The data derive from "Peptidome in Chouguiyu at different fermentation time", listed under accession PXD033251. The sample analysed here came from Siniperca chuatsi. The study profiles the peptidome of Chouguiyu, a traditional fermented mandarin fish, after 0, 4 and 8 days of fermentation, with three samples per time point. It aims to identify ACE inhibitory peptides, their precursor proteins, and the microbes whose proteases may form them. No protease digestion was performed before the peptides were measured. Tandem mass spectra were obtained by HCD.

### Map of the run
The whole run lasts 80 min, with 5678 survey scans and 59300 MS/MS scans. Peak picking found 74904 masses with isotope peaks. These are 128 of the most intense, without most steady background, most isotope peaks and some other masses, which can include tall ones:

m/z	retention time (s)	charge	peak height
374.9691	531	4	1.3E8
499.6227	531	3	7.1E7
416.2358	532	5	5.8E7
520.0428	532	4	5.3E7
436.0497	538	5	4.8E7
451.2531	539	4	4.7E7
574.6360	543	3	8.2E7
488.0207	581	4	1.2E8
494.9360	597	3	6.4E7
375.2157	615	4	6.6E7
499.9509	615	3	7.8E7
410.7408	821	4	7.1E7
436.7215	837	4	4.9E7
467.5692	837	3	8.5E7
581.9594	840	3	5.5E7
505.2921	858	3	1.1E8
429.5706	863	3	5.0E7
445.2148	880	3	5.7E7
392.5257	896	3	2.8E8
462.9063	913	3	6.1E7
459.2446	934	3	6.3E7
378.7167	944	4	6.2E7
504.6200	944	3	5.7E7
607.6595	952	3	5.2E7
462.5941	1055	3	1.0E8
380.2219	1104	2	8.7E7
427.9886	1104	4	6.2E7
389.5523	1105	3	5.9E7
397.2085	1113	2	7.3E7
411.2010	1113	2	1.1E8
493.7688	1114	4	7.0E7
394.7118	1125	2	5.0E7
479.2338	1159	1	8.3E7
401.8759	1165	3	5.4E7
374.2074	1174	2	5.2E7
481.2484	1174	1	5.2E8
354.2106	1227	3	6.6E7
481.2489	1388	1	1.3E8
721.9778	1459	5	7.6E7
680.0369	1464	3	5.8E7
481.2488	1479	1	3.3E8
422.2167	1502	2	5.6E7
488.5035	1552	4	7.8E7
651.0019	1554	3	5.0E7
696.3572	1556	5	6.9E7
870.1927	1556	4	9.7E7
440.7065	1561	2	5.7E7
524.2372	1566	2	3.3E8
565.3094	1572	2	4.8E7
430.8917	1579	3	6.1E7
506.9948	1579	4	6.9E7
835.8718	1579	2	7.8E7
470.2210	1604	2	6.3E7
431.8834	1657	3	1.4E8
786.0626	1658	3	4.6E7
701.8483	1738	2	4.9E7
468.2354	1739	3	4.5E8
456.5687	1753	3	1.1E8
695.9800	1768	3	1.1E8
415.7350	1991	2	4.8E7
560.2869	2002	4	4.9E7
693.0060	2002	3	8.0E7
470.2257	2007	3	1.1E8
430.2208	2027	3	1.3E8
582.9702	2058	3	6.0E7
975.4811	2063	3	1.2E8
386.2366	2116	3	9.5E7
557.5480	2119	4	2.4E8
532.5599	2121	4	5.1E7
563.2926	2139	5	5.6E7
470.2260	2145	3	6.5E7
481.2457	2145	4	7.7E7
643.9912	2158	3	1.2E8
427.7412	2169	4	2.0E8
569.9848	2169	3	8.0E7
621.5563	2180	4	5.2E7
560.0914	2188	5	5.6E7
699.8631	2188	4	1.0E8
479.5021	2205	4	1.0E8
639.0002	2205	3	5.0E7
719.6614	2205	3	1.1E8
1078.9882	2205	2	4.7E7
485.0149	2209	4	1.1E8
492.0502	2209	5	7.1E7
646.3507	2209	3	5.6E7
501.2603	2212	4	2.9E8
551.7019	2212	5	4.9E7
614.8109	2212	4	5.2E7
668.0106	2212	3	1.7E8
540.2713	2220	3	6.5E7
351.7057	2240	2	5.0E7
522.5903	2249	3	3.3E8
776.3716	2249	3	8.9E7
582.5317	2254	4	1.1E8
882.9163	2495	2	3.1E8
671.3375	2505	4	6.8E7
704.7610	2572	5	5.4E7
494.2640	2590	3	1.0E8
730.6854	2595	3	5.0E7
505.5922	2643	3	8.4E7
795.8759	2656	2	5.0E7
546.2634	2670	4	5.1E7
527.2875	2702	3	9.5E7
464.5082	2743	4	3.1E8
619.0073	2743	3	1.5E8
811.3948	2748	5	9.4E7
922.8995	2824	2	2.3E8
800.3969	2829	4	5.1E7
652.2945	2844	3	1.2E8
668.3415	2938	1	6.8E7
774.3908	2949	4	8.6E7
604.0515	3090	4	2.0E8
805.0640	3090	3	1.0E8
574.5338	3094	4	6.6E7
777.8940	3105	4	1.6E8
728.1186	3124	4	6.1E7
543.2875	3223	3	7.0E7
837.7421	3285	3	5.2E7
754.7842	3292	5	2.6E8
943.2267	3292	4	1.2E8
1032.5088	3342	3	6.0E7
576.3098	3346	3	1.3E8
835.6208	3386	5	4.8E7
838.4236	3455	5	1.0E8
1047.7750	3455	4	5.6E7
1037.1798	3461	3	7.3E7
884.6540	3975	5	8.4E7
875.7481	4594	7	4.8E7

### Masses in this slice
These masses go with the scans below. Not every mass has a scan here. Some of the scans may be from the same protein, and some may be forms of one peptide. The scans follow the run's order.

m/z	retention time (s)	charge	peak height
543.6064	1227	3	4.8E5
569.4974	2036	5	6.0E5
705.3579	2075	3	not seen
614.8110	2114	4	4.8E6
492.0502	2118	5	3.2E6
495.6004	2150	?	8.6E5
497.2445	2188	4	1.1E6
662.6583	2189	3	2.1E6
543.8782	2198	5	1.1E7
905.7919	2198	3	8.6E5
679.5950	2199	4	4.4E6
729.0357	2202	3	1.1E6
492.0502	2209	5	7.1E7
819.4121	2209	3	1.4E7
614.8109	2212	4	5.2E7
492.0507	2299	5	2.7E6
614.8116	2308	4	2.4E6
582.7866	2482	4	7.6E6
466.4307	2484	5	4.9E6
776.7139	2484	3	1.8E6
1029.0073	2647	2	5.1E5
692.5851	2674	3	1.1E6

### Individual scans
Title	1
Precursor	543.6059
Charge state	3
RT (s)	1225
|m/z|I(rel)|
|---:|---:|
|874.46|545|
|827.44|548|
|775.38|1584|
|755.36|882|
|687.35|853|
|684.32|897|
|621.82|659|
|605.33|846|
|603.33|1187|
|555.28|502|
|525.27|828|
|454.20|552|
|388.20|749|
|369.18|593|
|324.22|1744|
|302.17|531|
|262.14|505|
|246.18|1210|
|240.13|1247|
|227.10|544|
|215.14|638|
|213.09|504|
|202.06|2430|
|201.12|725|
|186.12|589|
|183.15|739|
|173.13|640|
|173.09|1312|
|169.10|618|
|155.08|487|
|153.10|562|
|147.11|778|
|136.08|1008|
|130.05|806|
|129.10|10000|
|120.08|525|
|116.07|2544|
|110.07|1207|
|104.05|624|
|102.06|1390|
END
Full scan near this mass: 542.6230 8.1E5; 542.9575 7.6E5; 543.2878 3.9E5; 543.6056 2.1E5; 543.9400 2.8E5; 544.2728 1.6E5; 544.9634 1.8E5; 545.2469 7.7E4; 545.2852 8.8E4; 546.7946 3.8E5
Sequence: KEEPAEAVGDWRKN - fairly confident
From: Troponin I (B9VJM2, Siniperca chuatsi)
Fragment assignments: y4 at 603.33, y4++ at 302.17, y6 at 775.38, y6++ at 388.20, y7 at 874.46, y11++ at 621.82, b5 at 555.28, b6 at 684.32, b7 at 755.36, b2-H2O at 240.13, b3-H2O at 369.18, immonium E at 102.06

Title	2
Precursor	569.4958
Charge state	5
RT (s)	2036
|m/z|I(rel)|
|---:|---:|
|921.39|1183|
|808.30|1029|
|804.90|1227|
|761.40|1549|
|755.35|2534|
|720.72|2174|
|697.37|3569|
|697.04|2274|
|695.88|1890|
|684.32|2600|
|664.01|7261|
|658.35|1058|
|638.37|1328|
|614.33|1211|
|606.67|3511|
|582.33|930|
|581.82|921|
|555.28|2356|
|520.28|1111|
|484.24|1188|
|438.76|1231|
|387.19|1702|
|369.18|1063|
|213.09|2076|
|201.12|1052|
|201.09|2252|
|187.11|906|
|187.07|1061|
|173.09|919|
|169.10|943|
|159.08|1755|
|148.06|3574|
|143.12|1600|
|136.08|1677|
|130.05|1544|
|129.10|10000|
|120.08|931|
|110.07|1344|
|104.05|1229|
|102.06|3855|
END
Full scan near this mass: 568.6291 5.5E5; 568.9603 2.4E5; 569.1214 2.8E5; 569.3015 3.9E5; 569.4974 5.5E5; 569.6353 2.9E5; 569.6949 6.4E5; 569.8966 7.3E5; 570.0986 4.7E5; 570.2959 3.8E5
Relative to scan 1, the neutral mass is about 1214.65 Da heavier. The peaks in common include that scan's b5, b6 and b7.
Sequence: KEEPAEAVGDWRKNIEDKADRKKM - fairly confident
From: Troponin I (B9VJM2, Siniperca chuatsi)
Fragment assignments: y7++ at 438.76, y14+++ at 606.67, y16+++ at 664.01, y17+++ at 697.04, y18+++ at 720.72, b3 at 387.19, b4 at 484.24, b5 at 555.28, b6 at 684.32, b7 at 755.35, b3-H2O at 369.18, immonium E at 102.06, immonium M at 104.05, y17+++ isotope at 697.37

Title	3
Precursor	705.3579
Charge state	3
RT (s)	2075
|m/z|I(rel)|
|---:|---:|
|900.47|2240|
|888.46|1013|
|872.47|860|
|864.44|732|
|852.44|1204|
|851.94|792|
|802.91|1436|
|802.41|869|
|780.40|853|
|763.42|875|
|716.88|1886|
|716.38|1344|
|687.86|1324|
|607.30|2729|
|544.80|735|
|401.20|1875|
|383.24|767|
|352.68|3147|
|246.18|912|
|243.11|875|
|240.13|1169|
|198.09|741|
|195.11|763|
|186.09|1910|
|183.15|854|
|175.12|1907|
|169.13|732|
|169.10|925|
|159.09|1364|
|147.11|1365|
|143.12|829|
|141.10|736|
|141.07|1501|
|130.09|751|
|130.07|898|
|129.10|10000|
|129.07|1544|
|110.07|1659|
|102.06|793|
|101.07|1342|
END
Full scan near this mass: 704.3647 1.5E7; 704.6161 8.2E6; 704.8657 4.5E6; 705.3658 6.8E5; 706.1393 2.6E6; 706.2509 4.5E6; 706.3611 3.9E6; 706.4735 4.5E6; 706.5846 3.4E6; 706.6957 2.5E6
Sequence: KEEPAEAVGDWRKNIEDK - tentative
From: Troponin I (B9VJM2, Siniperca chuatsi), if the peptide is right
Fragment assignments: y1 at 147.11, y8++ at 544.80, y13++ at 780.40, y15++ at 864.44, y1-H2O at 129.10, y1-NH3 at 130.09, b2-H2O at 240.13, immonium E at 102.06, immonium W at 159.09

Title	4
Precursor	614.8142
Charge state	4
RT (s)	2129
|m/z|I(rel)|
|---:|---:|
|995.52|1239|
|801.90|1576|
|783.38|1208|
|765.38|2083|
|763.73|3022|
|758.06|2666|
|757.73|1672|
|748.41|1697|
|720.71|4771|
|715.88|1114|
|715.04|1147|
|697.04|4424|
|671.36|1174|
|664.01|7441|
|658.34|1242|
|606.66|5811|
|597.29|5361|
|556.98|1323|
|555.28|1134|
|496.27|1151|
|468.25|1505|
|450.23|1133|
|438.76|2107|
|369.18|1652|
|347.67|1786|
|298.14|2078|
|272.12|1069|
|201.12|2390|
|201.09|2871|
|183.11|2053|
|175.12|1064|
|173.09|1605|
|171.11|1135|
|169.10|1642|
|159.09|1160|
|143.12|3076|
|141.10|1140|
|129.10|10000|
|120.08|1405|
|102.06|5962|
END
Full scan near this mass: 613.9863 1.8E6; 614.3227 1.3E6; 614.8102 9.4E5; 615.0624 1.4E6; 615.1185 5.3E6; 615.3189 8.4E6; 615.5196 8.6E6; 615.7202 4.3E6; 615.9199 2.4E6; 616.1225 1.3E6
Against scan 1, this peptide measures about 827.43 Da heavier. The peaks in common include that scan's b5. Shifted by that mass, divided by the ion's charge: that scan's y4++ to 715.88 (y11++ here), y6++ to 801.90 (y13++ here).
Sequence: KEEPAEAVGDWRKNIEDKADR - fairly confident
From: Troponin I (B9VJM2, Siniperca chuatsi)
Fragment assignments: y1 at 175.12, y11++ at 715.88, y13++ at 801.90, b5 at 555.28, b3-H2O at 369.18, immonium E at 102.06, immonium W at 159.09

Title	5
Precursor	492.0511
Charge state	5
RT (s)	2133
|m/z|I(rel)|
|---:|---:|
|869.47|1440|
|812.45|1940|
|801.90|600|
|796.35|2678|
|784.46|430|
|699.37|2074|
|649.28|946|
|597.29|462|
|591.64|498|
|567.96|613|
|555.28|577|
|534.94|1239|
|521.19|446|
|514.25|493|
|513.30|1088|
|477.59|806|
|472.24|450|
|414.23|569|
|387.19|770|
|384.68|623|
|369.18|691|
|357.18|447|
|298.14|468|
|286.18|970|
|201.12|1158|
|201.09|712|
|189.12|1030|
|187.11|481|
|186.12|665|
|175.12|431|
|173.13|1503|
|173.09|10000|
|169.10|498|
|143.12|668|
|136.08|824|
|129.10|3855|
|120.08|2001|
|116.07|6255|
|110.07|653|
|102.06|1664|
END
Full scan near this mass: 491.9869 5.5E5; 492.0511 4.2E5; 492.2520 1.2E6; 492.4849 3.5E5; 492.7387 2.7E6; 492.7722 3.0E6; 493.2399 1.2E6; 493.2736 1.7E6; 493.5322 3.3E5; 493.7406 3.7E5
Same neutral mass as scan 4, at another charge and at about the same time. Shared peaks include that scan's b5, y1 and y13++.
Sequence: KEEPAEAVGDWRKNIEDKADR - fairly confident
From: Troponin I (B9VJM2, Siniperca chuatsi)
Fragment assignments: y1 at 175.12, y11+++ at 477.59, y13++ at 801.90, y13+++ at 534.94, y14+++ at 567.96, y15+++ at 591.64, b3 at 387.19, b5 at 555.28, b3-H2O at 369.18, immonium E at 102.06

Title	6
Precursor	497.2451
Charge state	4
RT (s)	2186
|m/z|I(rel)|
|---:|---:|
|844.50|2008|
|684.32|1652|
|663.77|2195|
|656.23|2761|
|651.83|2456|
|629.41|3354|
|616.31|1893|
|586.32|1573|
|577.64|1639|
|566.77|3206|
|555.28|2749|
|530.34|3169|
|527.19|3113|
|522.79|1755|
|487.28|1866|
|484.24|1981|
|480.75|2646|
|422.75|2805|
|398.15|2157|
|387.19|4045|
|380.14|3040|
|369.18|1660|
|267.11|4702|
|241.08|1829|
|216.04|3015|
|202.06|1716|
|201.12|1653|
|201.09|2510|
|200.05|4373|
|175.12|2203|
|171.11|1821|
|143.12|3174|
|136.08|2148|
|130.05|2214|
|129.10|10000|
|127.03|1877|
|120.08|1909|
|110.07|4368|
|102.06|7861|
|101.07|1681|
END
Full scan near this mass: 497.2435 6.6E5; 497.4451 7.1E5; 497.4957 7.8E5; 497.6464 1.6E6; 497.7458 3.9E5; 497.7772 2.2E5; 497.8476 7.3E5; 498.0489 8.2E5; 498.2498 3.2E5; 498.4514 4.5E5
Relative to scan 1, this peptide measures about 357.16 Da heavier. Recurring here: scan 1's b5 and b6. Moved by the same mass, divided by the ion's charge: that scan's y4++ to 480.75 (y7++ here), y6++ to 566.77 (y9++ here).
Sequence: KEEPAEAVGDWRKNIED - fairly confident
From: Troponin I (B9VJM2, Siniperca chuatsi)
Fragment assignments: y7++ at 480.75, y9++ at 566.77, y10++ at 616.31, y11++ at 651.83, b3 at 387.19, b4 at 484.24, b5 at 555.28, b6 at 684.32, b3-H2O at 369.18, immonium E at 102.06
Likely co-fragmented peptide: HEMEEAQERADIAESQVNKLR (5+), giving y1 at 175.12, b2 at 267.11, b3 at 398.15, b4 at 527.19, y4 at 530.34, y5 at 629.41, b5 at 656.23, y7 at 844.50

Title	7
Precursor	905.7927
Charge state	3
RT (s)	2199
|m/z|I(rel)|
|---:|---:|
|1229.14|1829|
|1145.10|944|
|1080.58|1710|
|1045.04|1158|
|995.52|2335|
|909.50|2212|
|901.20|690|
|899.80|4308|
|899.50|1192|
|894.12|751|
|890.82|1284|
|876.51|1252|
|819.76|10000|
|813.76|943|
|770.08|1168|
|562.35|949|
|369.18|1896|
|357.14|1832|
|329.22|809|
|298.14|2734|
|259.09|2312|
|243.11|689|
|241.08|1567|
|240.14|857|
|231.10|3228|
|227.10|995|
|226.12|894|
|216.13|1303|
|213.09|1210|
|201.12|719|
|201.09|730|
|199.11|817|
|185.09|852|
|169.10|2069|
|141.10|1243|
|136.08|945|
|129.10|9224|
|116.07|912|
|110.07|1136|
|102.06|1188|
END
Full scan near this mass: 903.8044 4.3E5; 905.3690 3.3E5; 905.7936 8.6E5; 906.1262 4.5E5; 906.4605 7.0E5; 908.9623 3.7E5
Sequence: EEPAEAVGDWRKNIEDKADRKKM - fairly confident
From: Troponin I (B9VJM2, Siniperca chuatsi)
Fragment assignments: y4 at 562.35, y7 at 876.51, y14++ at 909.50, y16++ at 995.52, y17++ at 1045.04, y18++ at 1080.58, y19++ at 1145.10, y21++ at 1229.14, y21+++ at 819.76, b2 at 259.09, b2-H2O at 241.08, a1 at 102.06, a2 at 231.10, parent-H2O+++ at 899.80, EPA internal at 298.14, PAEA internal at 369.18

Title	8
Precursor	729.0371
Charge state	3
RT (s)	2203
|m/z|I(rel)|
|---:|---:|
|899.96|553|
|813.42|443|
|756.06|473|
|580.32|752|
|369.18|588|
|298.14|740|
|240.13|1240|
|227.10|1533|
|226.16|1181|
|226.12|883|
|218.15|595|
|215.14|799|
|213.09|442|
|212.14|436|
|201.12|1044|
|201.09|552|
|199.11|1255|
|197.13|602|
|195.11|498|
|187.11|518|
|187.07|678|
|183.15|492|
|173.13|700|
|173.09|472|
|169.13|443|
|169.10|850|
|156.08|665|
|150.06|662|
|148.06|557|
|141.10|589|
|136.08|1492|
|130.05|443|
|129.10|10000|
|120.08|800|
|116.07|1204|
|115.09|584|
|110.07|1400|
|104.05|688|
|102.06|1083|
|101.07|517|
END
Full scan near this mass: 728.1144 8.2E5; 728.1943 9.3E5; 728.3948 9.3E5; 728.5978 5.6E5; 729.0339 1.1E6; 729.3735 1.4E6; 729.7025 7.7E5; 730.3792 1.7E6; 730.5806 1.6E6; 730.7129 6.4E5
Sequence: KEEPAEAVGDWRKNIEDKA - tentative
From: Troponin I (B9VJM2, Siniperca chuatsi), if the peptide is right
Fragment assignments: y2 at 218.15, y9++ at 580.32, y16++ at 899.96, y2-NH3 at 201.12, b2-H2O at 240.13, b3-H2O at 369.18, immonium E at 102.06

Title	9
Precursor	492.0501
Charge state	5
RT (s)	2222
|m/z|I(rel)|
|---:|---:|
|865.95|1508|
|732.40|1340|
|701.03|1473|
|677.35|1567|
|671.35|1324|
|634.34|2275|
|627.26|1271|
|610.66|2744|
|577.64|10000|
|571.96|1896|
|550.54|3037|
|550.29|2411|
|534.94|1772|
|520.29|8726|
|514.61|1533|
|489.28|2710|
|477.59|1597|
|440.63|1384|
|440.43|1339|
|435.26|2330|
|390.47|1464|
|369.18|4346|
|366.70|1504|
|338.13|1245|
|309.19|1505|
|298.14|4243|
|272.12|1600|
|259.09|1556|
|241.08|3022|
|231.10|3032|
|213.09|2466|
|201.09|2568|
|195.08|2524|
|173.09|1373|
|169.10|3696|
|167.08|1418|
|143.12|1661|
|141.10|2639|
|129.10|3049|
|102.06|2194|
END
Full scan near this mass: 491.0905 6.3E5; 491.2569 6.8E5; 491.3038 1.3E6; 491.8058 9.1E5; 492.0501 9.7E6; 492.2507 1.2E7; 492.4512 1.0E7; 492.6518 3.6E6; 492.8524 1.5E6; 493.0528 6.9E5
Sequence: EEPAEAVGDWRKNIEDKADRK - confident
From: Troponin I (B9VJM2, Siniperca chuatsi)
Fragment assignments: y4 at 489.28, y5++ at 309.19, y6 at 732.40, y6++ at 366.70, y12+++ at 520.29, y14++ at 865.95, y14+++ at 577.64, y15+++ at 610.66, y16+++ at 634.34, y17+++ at 677.35, y18+++ at 701.03, y19^5 at 440.43, b2 at 259.09, b6 at 627.26, y1-H2O at 129.10, b2-H2O at 241.08, b3-H2O at 338.13, a1 at 102.06, a2 at 231.10, PA-CO internal at 141.10, PA internal at 169.10, AE-CO internal at 173.09, AE internal at 201.09, AEA internal at 272.12, EPA internal at 298.14, PAEA internal at 369.18, y19^5 isotope at 440.63

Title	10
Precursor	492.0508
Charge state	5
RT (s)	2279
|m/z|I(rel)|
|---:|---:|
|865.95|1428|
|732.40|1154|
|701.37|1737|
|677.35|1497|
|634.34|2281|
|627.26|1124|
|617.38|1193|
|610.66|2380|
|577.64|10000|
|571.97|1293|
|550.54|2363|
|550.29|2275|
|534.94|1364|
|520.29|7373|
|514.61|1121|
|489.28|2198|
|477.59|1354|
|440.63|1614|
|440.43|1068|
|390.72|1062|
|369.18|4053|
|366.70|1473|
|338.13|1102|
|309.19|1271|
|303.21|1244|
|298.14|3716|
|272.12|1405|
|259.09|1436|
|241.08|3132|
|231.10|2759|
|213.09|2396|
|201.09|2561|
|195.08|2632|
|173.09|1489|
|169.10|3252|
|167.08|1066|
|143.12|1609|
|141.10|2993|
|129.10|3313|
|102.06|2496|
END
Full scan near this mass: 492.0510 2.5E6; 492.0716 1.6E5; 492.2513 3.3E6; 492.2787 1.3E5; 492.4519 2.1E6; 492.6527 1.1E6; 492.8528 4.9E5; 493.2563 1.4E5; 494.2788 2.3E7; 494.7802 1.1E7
The same precursor as scan 9. Shared peaks include scan 9's y6++, y12+++, y14++, y14+++, y15+++, y16+++, y17+++ and y19^5.
Sequence: EEPAEAVGDWRKNIEDKADRK - confident
From: Troponin I (B9VJM2, Siniperca chuatsi)
Fragment assignments: y2 at 303.21, y4 at 489.28, y5 at 617.38, y5++ at 309.19, y6 at 732.40, y6++ at 366.70, y12+++ at 520.29, y14++ at 865.95, y14+++ at 577.64, y15+++ at 610.66, y16+++ at 634.34, y17+++ at 677.35, y19^5 at 440.43, b2 at 259.09, b6 at 627.26, y1-H2O at 129.10, b2-H2O at 241.08, b3-H2O at 338.13, a1 at 102.06, a2 at 231.10, PA-CO internal at 141.10, PA internal at 169.10, AE-CO internal at 173.09, AE internal at 201.09, AEA internal at 272.12, EPA internal at 298.14, PAEA internal at 369.18, y19^5 isotope at 440.63

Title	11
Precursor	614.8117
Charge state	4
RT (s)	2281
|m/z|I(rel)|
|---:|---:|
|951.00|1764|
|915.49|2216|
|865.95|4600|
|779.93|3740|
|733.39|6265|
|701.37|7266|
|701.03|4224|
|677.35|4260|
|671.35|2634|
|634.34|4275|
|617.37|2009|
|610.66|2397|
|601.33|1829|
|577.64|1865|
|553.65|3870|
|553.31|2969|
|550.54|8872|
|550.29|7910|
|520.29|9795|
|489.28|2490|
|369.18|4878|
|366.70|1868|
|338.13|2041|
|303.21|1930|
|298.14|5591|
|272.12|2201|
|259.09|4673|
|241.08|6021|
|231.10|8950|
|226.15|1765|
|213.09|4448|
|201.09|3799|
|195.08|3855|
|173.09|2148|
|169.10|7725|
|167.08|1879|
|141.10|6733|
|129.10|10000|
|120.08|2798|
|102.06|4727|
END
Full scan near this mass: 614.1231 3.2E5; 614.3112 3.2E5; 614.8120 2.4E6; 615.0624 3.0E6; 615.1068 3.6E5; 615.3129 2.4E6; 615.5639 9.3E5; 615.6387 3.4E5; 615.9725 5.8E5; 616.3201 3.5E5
The same neutral mass as scan 10, at another charge and at about the same time. Recurring here: that scan's y5, y6++, y12+++, y14++, y14+++, y15+++, y16+++ and y17+++.
Sequence: EEPAEAVGDWRKNIEDKADRK - confident
From: Troponin I (B9VJM2, Siniperca chuatsi)
Fragment assignments: y2 at 303.21, y4 at 489.28, y5 at 617.37, y6++ at 366.70, y12++ at 779.93, y12+++ at 520.29, y14++ at 865.95, y14+++ at 577.64, y15++ at 915.49, y15+++ at 610.66, y16++ at 951.00, y16+++ at 634.34, y17+++ at 677.35, y18+++ at 701.03, y19+++ at 733.39, y19++++ at 550.29, b2 at 259.09, y1-H2O at 129.10, b2-H2O at 241.08, b3-H2O at 338.13, a1 at 102.06, a2 at 231.10, PA-CO internal at 141.10, PA internal at 169.10, AE-CO internal at 173.09, AE internal at 201.09, AEA internal at 272.12, EPA internal at 298.14, PAEA internal at 369.18, y19++++ isotope at 550.54, y18+++ isotope at 701.37

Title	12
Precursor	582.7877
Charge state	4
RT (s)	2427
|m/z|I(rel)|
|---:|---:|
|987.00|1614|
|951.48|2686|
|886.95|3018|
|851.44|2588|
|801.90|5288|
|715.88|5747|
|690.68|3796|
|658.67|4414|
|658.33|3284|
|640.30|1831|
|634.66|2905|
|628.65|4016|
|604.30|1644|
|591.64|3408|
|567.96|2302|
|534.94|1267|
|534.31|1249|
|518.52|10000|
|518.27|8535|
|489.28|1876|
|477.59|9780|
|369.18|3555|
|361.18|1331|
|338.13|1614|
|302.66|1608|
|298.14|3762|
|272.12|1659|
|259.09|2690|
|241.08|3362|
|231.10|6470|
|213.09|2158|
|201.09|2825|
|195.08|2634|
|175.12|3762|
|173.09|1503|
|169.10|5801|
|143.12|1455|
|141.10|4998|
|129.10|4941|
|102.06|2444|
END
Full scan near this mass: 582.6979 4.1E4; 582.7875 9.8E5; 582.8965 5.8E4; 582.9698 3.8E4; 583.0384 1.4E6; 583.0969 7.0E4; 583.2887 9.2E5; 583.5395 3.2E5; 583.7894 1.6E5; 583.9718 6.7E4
Against scan 9, the neutral mass is about 128.09 Da lighter. The peaks in common include scan 9's b2. Moved by the same mass, divided by the ion's charge: scan 9's y4 to 361.18 (y3 here), y6 to 604.30 (y5 here), y6++ to 302.66 (y5++ here), y12+++ to 477.59 (y11+++ here), y14++ to 801.90 (y13++ here).
Sequence: EEPAEAVGDWRKNIEDKADR - confident
From: Troponin I (B9VJM2, Siniperca chuatsi)
Fragment assignments: y1 at 175.12, y3 at 361.18, y4 at 489.28, y5 at 604.30, y5++ at 302.66, y11++ at 715.88, y11+++ at 477.59, y13++ at 801.90, y13+++ at 534.94, y14++ at 851.44, y14+++ at 567.96, y15++ at 886.95, y15+++ at 591.64, y16++ at 951.48, y16+++ at 634.66, y17++ at 987.00, y17+++ at 658.33, y18+++ at 690.68, y18++++ at 518.27, b2 at 259.09, b2-H2O at 241.08, b3-H2O at 338.13, a1 at 102.06, a2 at 231.10, PA-CO internal at 141.10, PA internal at 169.10, AE-CO internal at 173.09, AE internal at 201.09, AEA internal at 272.12, EPA internal at 298.14, PAEA internal at 369.18, y18++++ isotope at 518.52, y17+++ isotope at 658.67

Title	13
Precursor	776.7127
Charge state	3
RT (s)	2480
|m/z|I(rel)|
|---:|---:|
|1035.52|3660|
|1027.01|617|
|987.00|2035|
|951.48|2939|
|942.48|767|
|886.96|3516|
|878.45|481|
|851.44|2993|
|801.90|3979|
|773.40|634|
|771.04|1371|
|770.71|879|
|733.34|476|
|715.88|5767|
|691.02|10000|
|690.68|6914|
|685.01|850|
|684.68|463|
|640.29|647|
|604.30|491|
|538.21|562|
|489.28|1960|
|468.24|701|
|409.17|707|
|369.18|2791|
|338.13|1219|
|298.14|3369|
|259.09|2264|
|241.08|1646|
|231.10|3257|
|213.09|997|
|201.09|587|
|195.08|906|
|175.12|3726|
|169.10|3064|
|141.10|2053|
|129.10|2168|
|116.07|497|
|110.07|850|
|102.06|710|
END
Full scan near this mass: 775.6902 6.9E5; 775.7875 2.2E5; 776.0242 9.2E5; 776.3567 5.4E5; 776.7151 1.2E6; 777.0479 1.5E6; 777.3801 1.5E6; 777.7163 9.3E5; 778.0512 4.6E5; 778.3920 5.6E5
The same neutral mass as scan 12, in a different charge state. The peaks in common include scan 12's y5, y11++, y13++, y14++, y15++, y16++, y17++ and y18+++.
Sequence: EEPAEAVGDWRKNIEDKADR - confident
From: Troponin I (B9VJM2, Siniperca chuatsi)
Fragment assignments: y1 at 175.12, y4 at 489.28, y5 at 604.30, y6 at 733.34, y11++ at 715.88, y12++ at 773.40, y13++ at 801.90, y14++ at 851.44, y15++ at 886.96, y16++ at 951.48, y17++ at 987.00, y18++ at 1035.52, y18+++ at 690.68, b2 at 259.09, y15-NH3++ at 878.45, y18-NH3++ at 1027.01, b2-H2O at 241.08, b3-H2O at 338.13, b4-H2O at 409.17, b5-H2O at 538.21, a1 at 102.06, a2 at 231.10, parent-H2O+++ at 770.71, parent-NH3+++ at 771.04, PA-CO internal at 141.10, PA internal at 169.10, AE internal at 201.09, EPA internal at 298.14, PAEA internal at 369.18, PAEAV internal at 468.24, y18+++ isotope at 691.02

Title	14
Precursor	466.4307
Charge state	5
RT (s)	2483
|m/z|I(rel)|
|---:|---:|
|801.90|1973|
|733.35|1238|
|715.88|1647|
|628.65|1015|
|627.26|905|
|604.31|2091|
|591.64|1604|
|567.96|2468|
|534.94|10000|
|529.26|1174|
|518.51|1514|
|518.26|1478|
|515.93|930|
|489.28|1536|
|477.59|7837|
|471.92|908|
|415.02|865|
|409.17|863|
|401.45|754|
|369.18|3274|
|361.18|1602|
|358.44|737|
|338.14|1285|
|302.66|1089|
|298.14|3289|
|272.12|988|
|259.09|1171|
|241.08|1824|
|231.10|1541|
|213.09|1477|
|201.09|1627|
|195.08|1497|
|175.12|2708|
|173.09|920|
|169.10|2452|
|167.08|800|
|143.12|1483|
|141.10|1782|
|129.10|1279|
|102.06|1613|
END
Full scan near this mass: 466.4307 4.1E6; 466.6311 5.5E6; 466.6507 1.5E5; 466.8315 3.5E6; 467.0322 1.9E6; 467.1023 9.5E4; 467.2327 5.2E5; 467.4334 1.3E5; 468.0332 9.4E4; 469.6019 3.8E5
The same neutral mass as scan 13, in a different charge state and at about the same time. Shared peaks include scan 13's b2, y1, y4, y5, y6, y11++ and y13++.
Sequence: EEPAEAVGDWRKNIEDKADR - confident
From: Troponin I (B9VJM2, Siniperca chuatsi)
Fragment assignments: y1 at 175.12, y3 at 361.18, y4 at 489.28, y5 at 604.31, y5++ at 302.66, y6 at 733.35, y11++ at 715.88, y11+++ at 477.59, y12+++ at 515.93, y13++ at 801.90, y13+++ at 534.94, y14+++ at 567.96, y15+++ at 591.64, b2 at 259.09, b6 at 627.26, b2-H2O at 241.08, b3-H2O at 338.14, b4-H2O at 409.17, a1 at 102.06, a2 at 231.10, PA-CO internal at 141.10, PA internal at 169.10, AE-CO internal at 173.09, AE internal at 201.09, AEA internal at 272.12, EPA internal at 298.14, PAEA internal at 369.18

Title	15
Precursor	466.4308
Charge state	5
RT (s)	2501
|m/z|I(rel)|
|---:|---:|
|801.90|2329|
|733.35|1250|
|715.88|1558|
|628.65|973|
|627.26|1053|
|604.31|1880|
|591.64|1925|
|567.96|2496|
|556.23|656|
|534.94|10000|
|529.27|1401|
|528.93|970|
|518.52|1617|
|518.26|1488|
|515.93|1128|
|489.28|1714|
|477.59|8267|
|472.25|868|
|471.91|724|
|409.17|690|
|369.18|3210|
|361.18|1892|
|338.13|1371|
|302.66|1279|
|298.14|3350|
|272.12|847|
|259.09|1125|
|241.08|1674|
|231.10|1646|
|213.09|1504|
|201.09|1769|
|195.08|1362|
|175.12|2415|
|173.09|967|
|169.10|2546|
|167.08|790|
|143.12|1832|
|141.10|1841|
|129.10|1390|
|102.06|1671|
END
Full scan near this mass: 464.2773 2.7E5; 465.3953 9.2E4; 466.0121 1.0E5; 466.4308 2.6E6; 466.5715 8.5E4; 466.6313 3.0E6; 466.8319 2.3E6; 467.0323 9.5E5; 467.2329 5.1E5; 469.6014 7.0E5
The same precursor as scan 14 and at about the same time. Recurring here: that scan's y6, y11++, y11+++, y12+++, y13++, y13+++, y14+++ and y15+++.
Sequence: EEPAEAVGDWRKNIEDKADR - confident
From: Troponin I (B9VJM2, Siniperca chuatsi)
Fragment assignments: y1 at 175.12, y3 at 361.18, y4 at 489.28, y5 at 604.31, y5++ at 302.66, y6 at 733.35, y11++ at 715.88, y11+++ at 477.59, y12+++ at 515.93, y13++ at 801.90, y13+++ at 534.94, y14+++ at 567.96, y15+++ at 591.64, b2 at 259.09, b5 at 556.23, b6 at 627.26, y4-NH3 at 472.25, b2-H2O at 241.08, b3-H2O at 338.13, b4-H2O at 409.17, a1 at 102.06, a2 at 231.10, PA-CO internal at 141.10, PA internal at 169.10, AE-CO internal at 173.09, AE internal at 201.09, AEA internal at 272.12, EPA internal at 298.14, PAEA internal at 369.18

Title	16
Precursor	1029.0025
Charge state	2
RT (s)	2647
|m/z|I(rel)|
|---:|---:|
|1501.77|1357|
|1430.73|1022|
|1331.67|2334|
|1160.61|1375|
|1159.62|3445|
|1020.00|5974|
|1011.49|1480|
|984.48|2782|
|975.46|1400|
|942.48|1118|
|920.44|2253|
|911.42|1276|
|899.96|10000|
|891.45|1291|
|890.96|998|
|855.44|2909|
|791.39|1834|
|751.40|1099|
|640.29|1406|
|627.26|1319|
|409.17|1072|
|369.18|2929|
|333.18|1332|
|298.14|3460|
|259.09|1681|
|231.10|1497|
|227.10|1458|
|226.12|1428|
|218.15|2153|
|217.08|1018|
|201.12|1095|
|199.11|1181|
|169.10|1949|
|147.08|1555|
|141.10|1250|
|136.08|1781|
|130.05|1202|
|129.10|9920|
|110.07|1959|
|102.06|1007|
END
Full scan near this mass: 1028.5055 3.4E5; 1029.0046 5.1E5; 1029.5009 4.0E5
Relative to scan 13, the neutral mass is about 271.13 Da lighter. Shared peaks include scan 13's b2. Shifted by that mass, divided by the ion's charge: that scan's y4 to 218.15 (y2 here), y5 to 333.18 (y3 here), y18++ to 899.96 (y16++ here).
Sequence: EEPAEAVGDWRKNIEDKA - fairly confident
From: Troponin I (B9VJM2, Siniperca chuatsi)
Fragment assignments: y2 at 218.15, y3 at 333.18, y9 at 1159.62, y11 at 1331.67, y12 at 1430.73, y13 at 1501.77, y16++ at 899.96, b2 at 259.09, b6 at 627.26, b17++ at 984.48, y2-NH3 at 201.12, y16-H2O++ at 890.96, y16-NH3++ at 891.45, b4-H2O at 409.17, b16-H2O++ at 911.42, b17-H2O++ at 975.46, a1 at 102.06, a2 at 231.10, parent-H2O++ at 1020.00, PA-CO internal at 141.10, PA internal at 169.10, EP-CO internal at 199.11, EP internal at 227.10, EPA internal at 298.14, PAEA internal at 369.18

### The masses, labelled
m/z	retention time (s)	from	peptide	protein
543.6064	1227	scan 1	KEEPAEAVGDWRKN	Troponin I (B9VJM2)
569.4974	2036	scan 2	KEEPAEAVGDWRKNIEDKADRKKM	Troponin I (B9VJM2)
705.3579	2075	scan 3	KEEPAEAVGDWRKNIEDK (uncertain)	Troponin I (B9VJM2), if the peptide is right
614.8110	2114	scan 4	KEEPAEAVGDWRKNIEDKADR	Troponin I (B9VJM2)
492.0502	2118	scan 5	KEEPAEAVGDWRKNIEDKADR	Troponin I (B9VJM2)
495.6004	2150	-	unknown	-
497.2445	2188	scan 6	KEEPAEAVGDWRKNIED	Troponin I (B9VJM2)
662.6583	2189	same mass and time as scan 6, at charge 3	KEEPAEAVGDWRKNIED	Troponin I (B9VJM2)
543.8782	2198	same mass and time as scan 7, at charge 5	EEPAEAVGDWRKNIEDKADRKKM	Troponin I (B9VJM2)
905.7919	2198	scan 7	EEPAEAVGDWRKNIEDKADRKKM	Troponin I (B9VJM2)
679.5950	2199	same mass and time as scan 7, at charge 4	EEPAEAVGDWRKNIEDKADRKKM	Troponin I (B9VJM2)
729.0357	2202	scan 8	KEEPAEAVGDWRKNIEDKA (uncertain)	Troponin I (B9VJM2), if the peptide is right
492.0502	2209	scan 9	EEPAEAVGDWRKNIEDKADRK	Troponin I (B9VJM2)
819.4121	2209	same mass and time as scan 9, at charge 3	EEPAEAVGDWRKNIEDKADRK	Troponin I (B9VJM2)
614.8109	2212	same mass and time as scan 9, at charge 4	EEPAEAVGDWRKNIEDKADRK	Troponin I (B9VJM2)
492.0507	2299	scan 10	EEPAEAVGDWRKNIEDKADRK	Troponin I (B9VJM2)
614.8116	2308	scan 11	EEPAEAVGDWRKNIEDKADRK	Troponin I (B9VJM2)
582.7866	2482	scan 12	EEPAEAVGDWRKNIEDKADR	Troponin I (B9VJM2)
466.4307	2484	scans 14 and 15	EEPAEAVGDWRKNIEDKADR	Troponin I (B9VJM2)
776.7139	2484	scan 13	EEPAEAVGDWRKNIEDKADR	Troponin I (B9VJM2)
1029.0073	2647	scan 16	EEPAEAVGDWRKNIEDKA	Troponin I (B9VJM2)
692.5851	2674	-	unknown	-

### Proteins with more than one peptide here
- Scans 1, 2, 4, 5, 6, 7, 9, 10, 11, 12, 13, 14, 15 and 16: 8 peptides of Troponin I (B9VJM2, Siniperca chuatsi). These scans cover residues 144-167 of its 171 residues. Scans 3 and 8 may belong here too.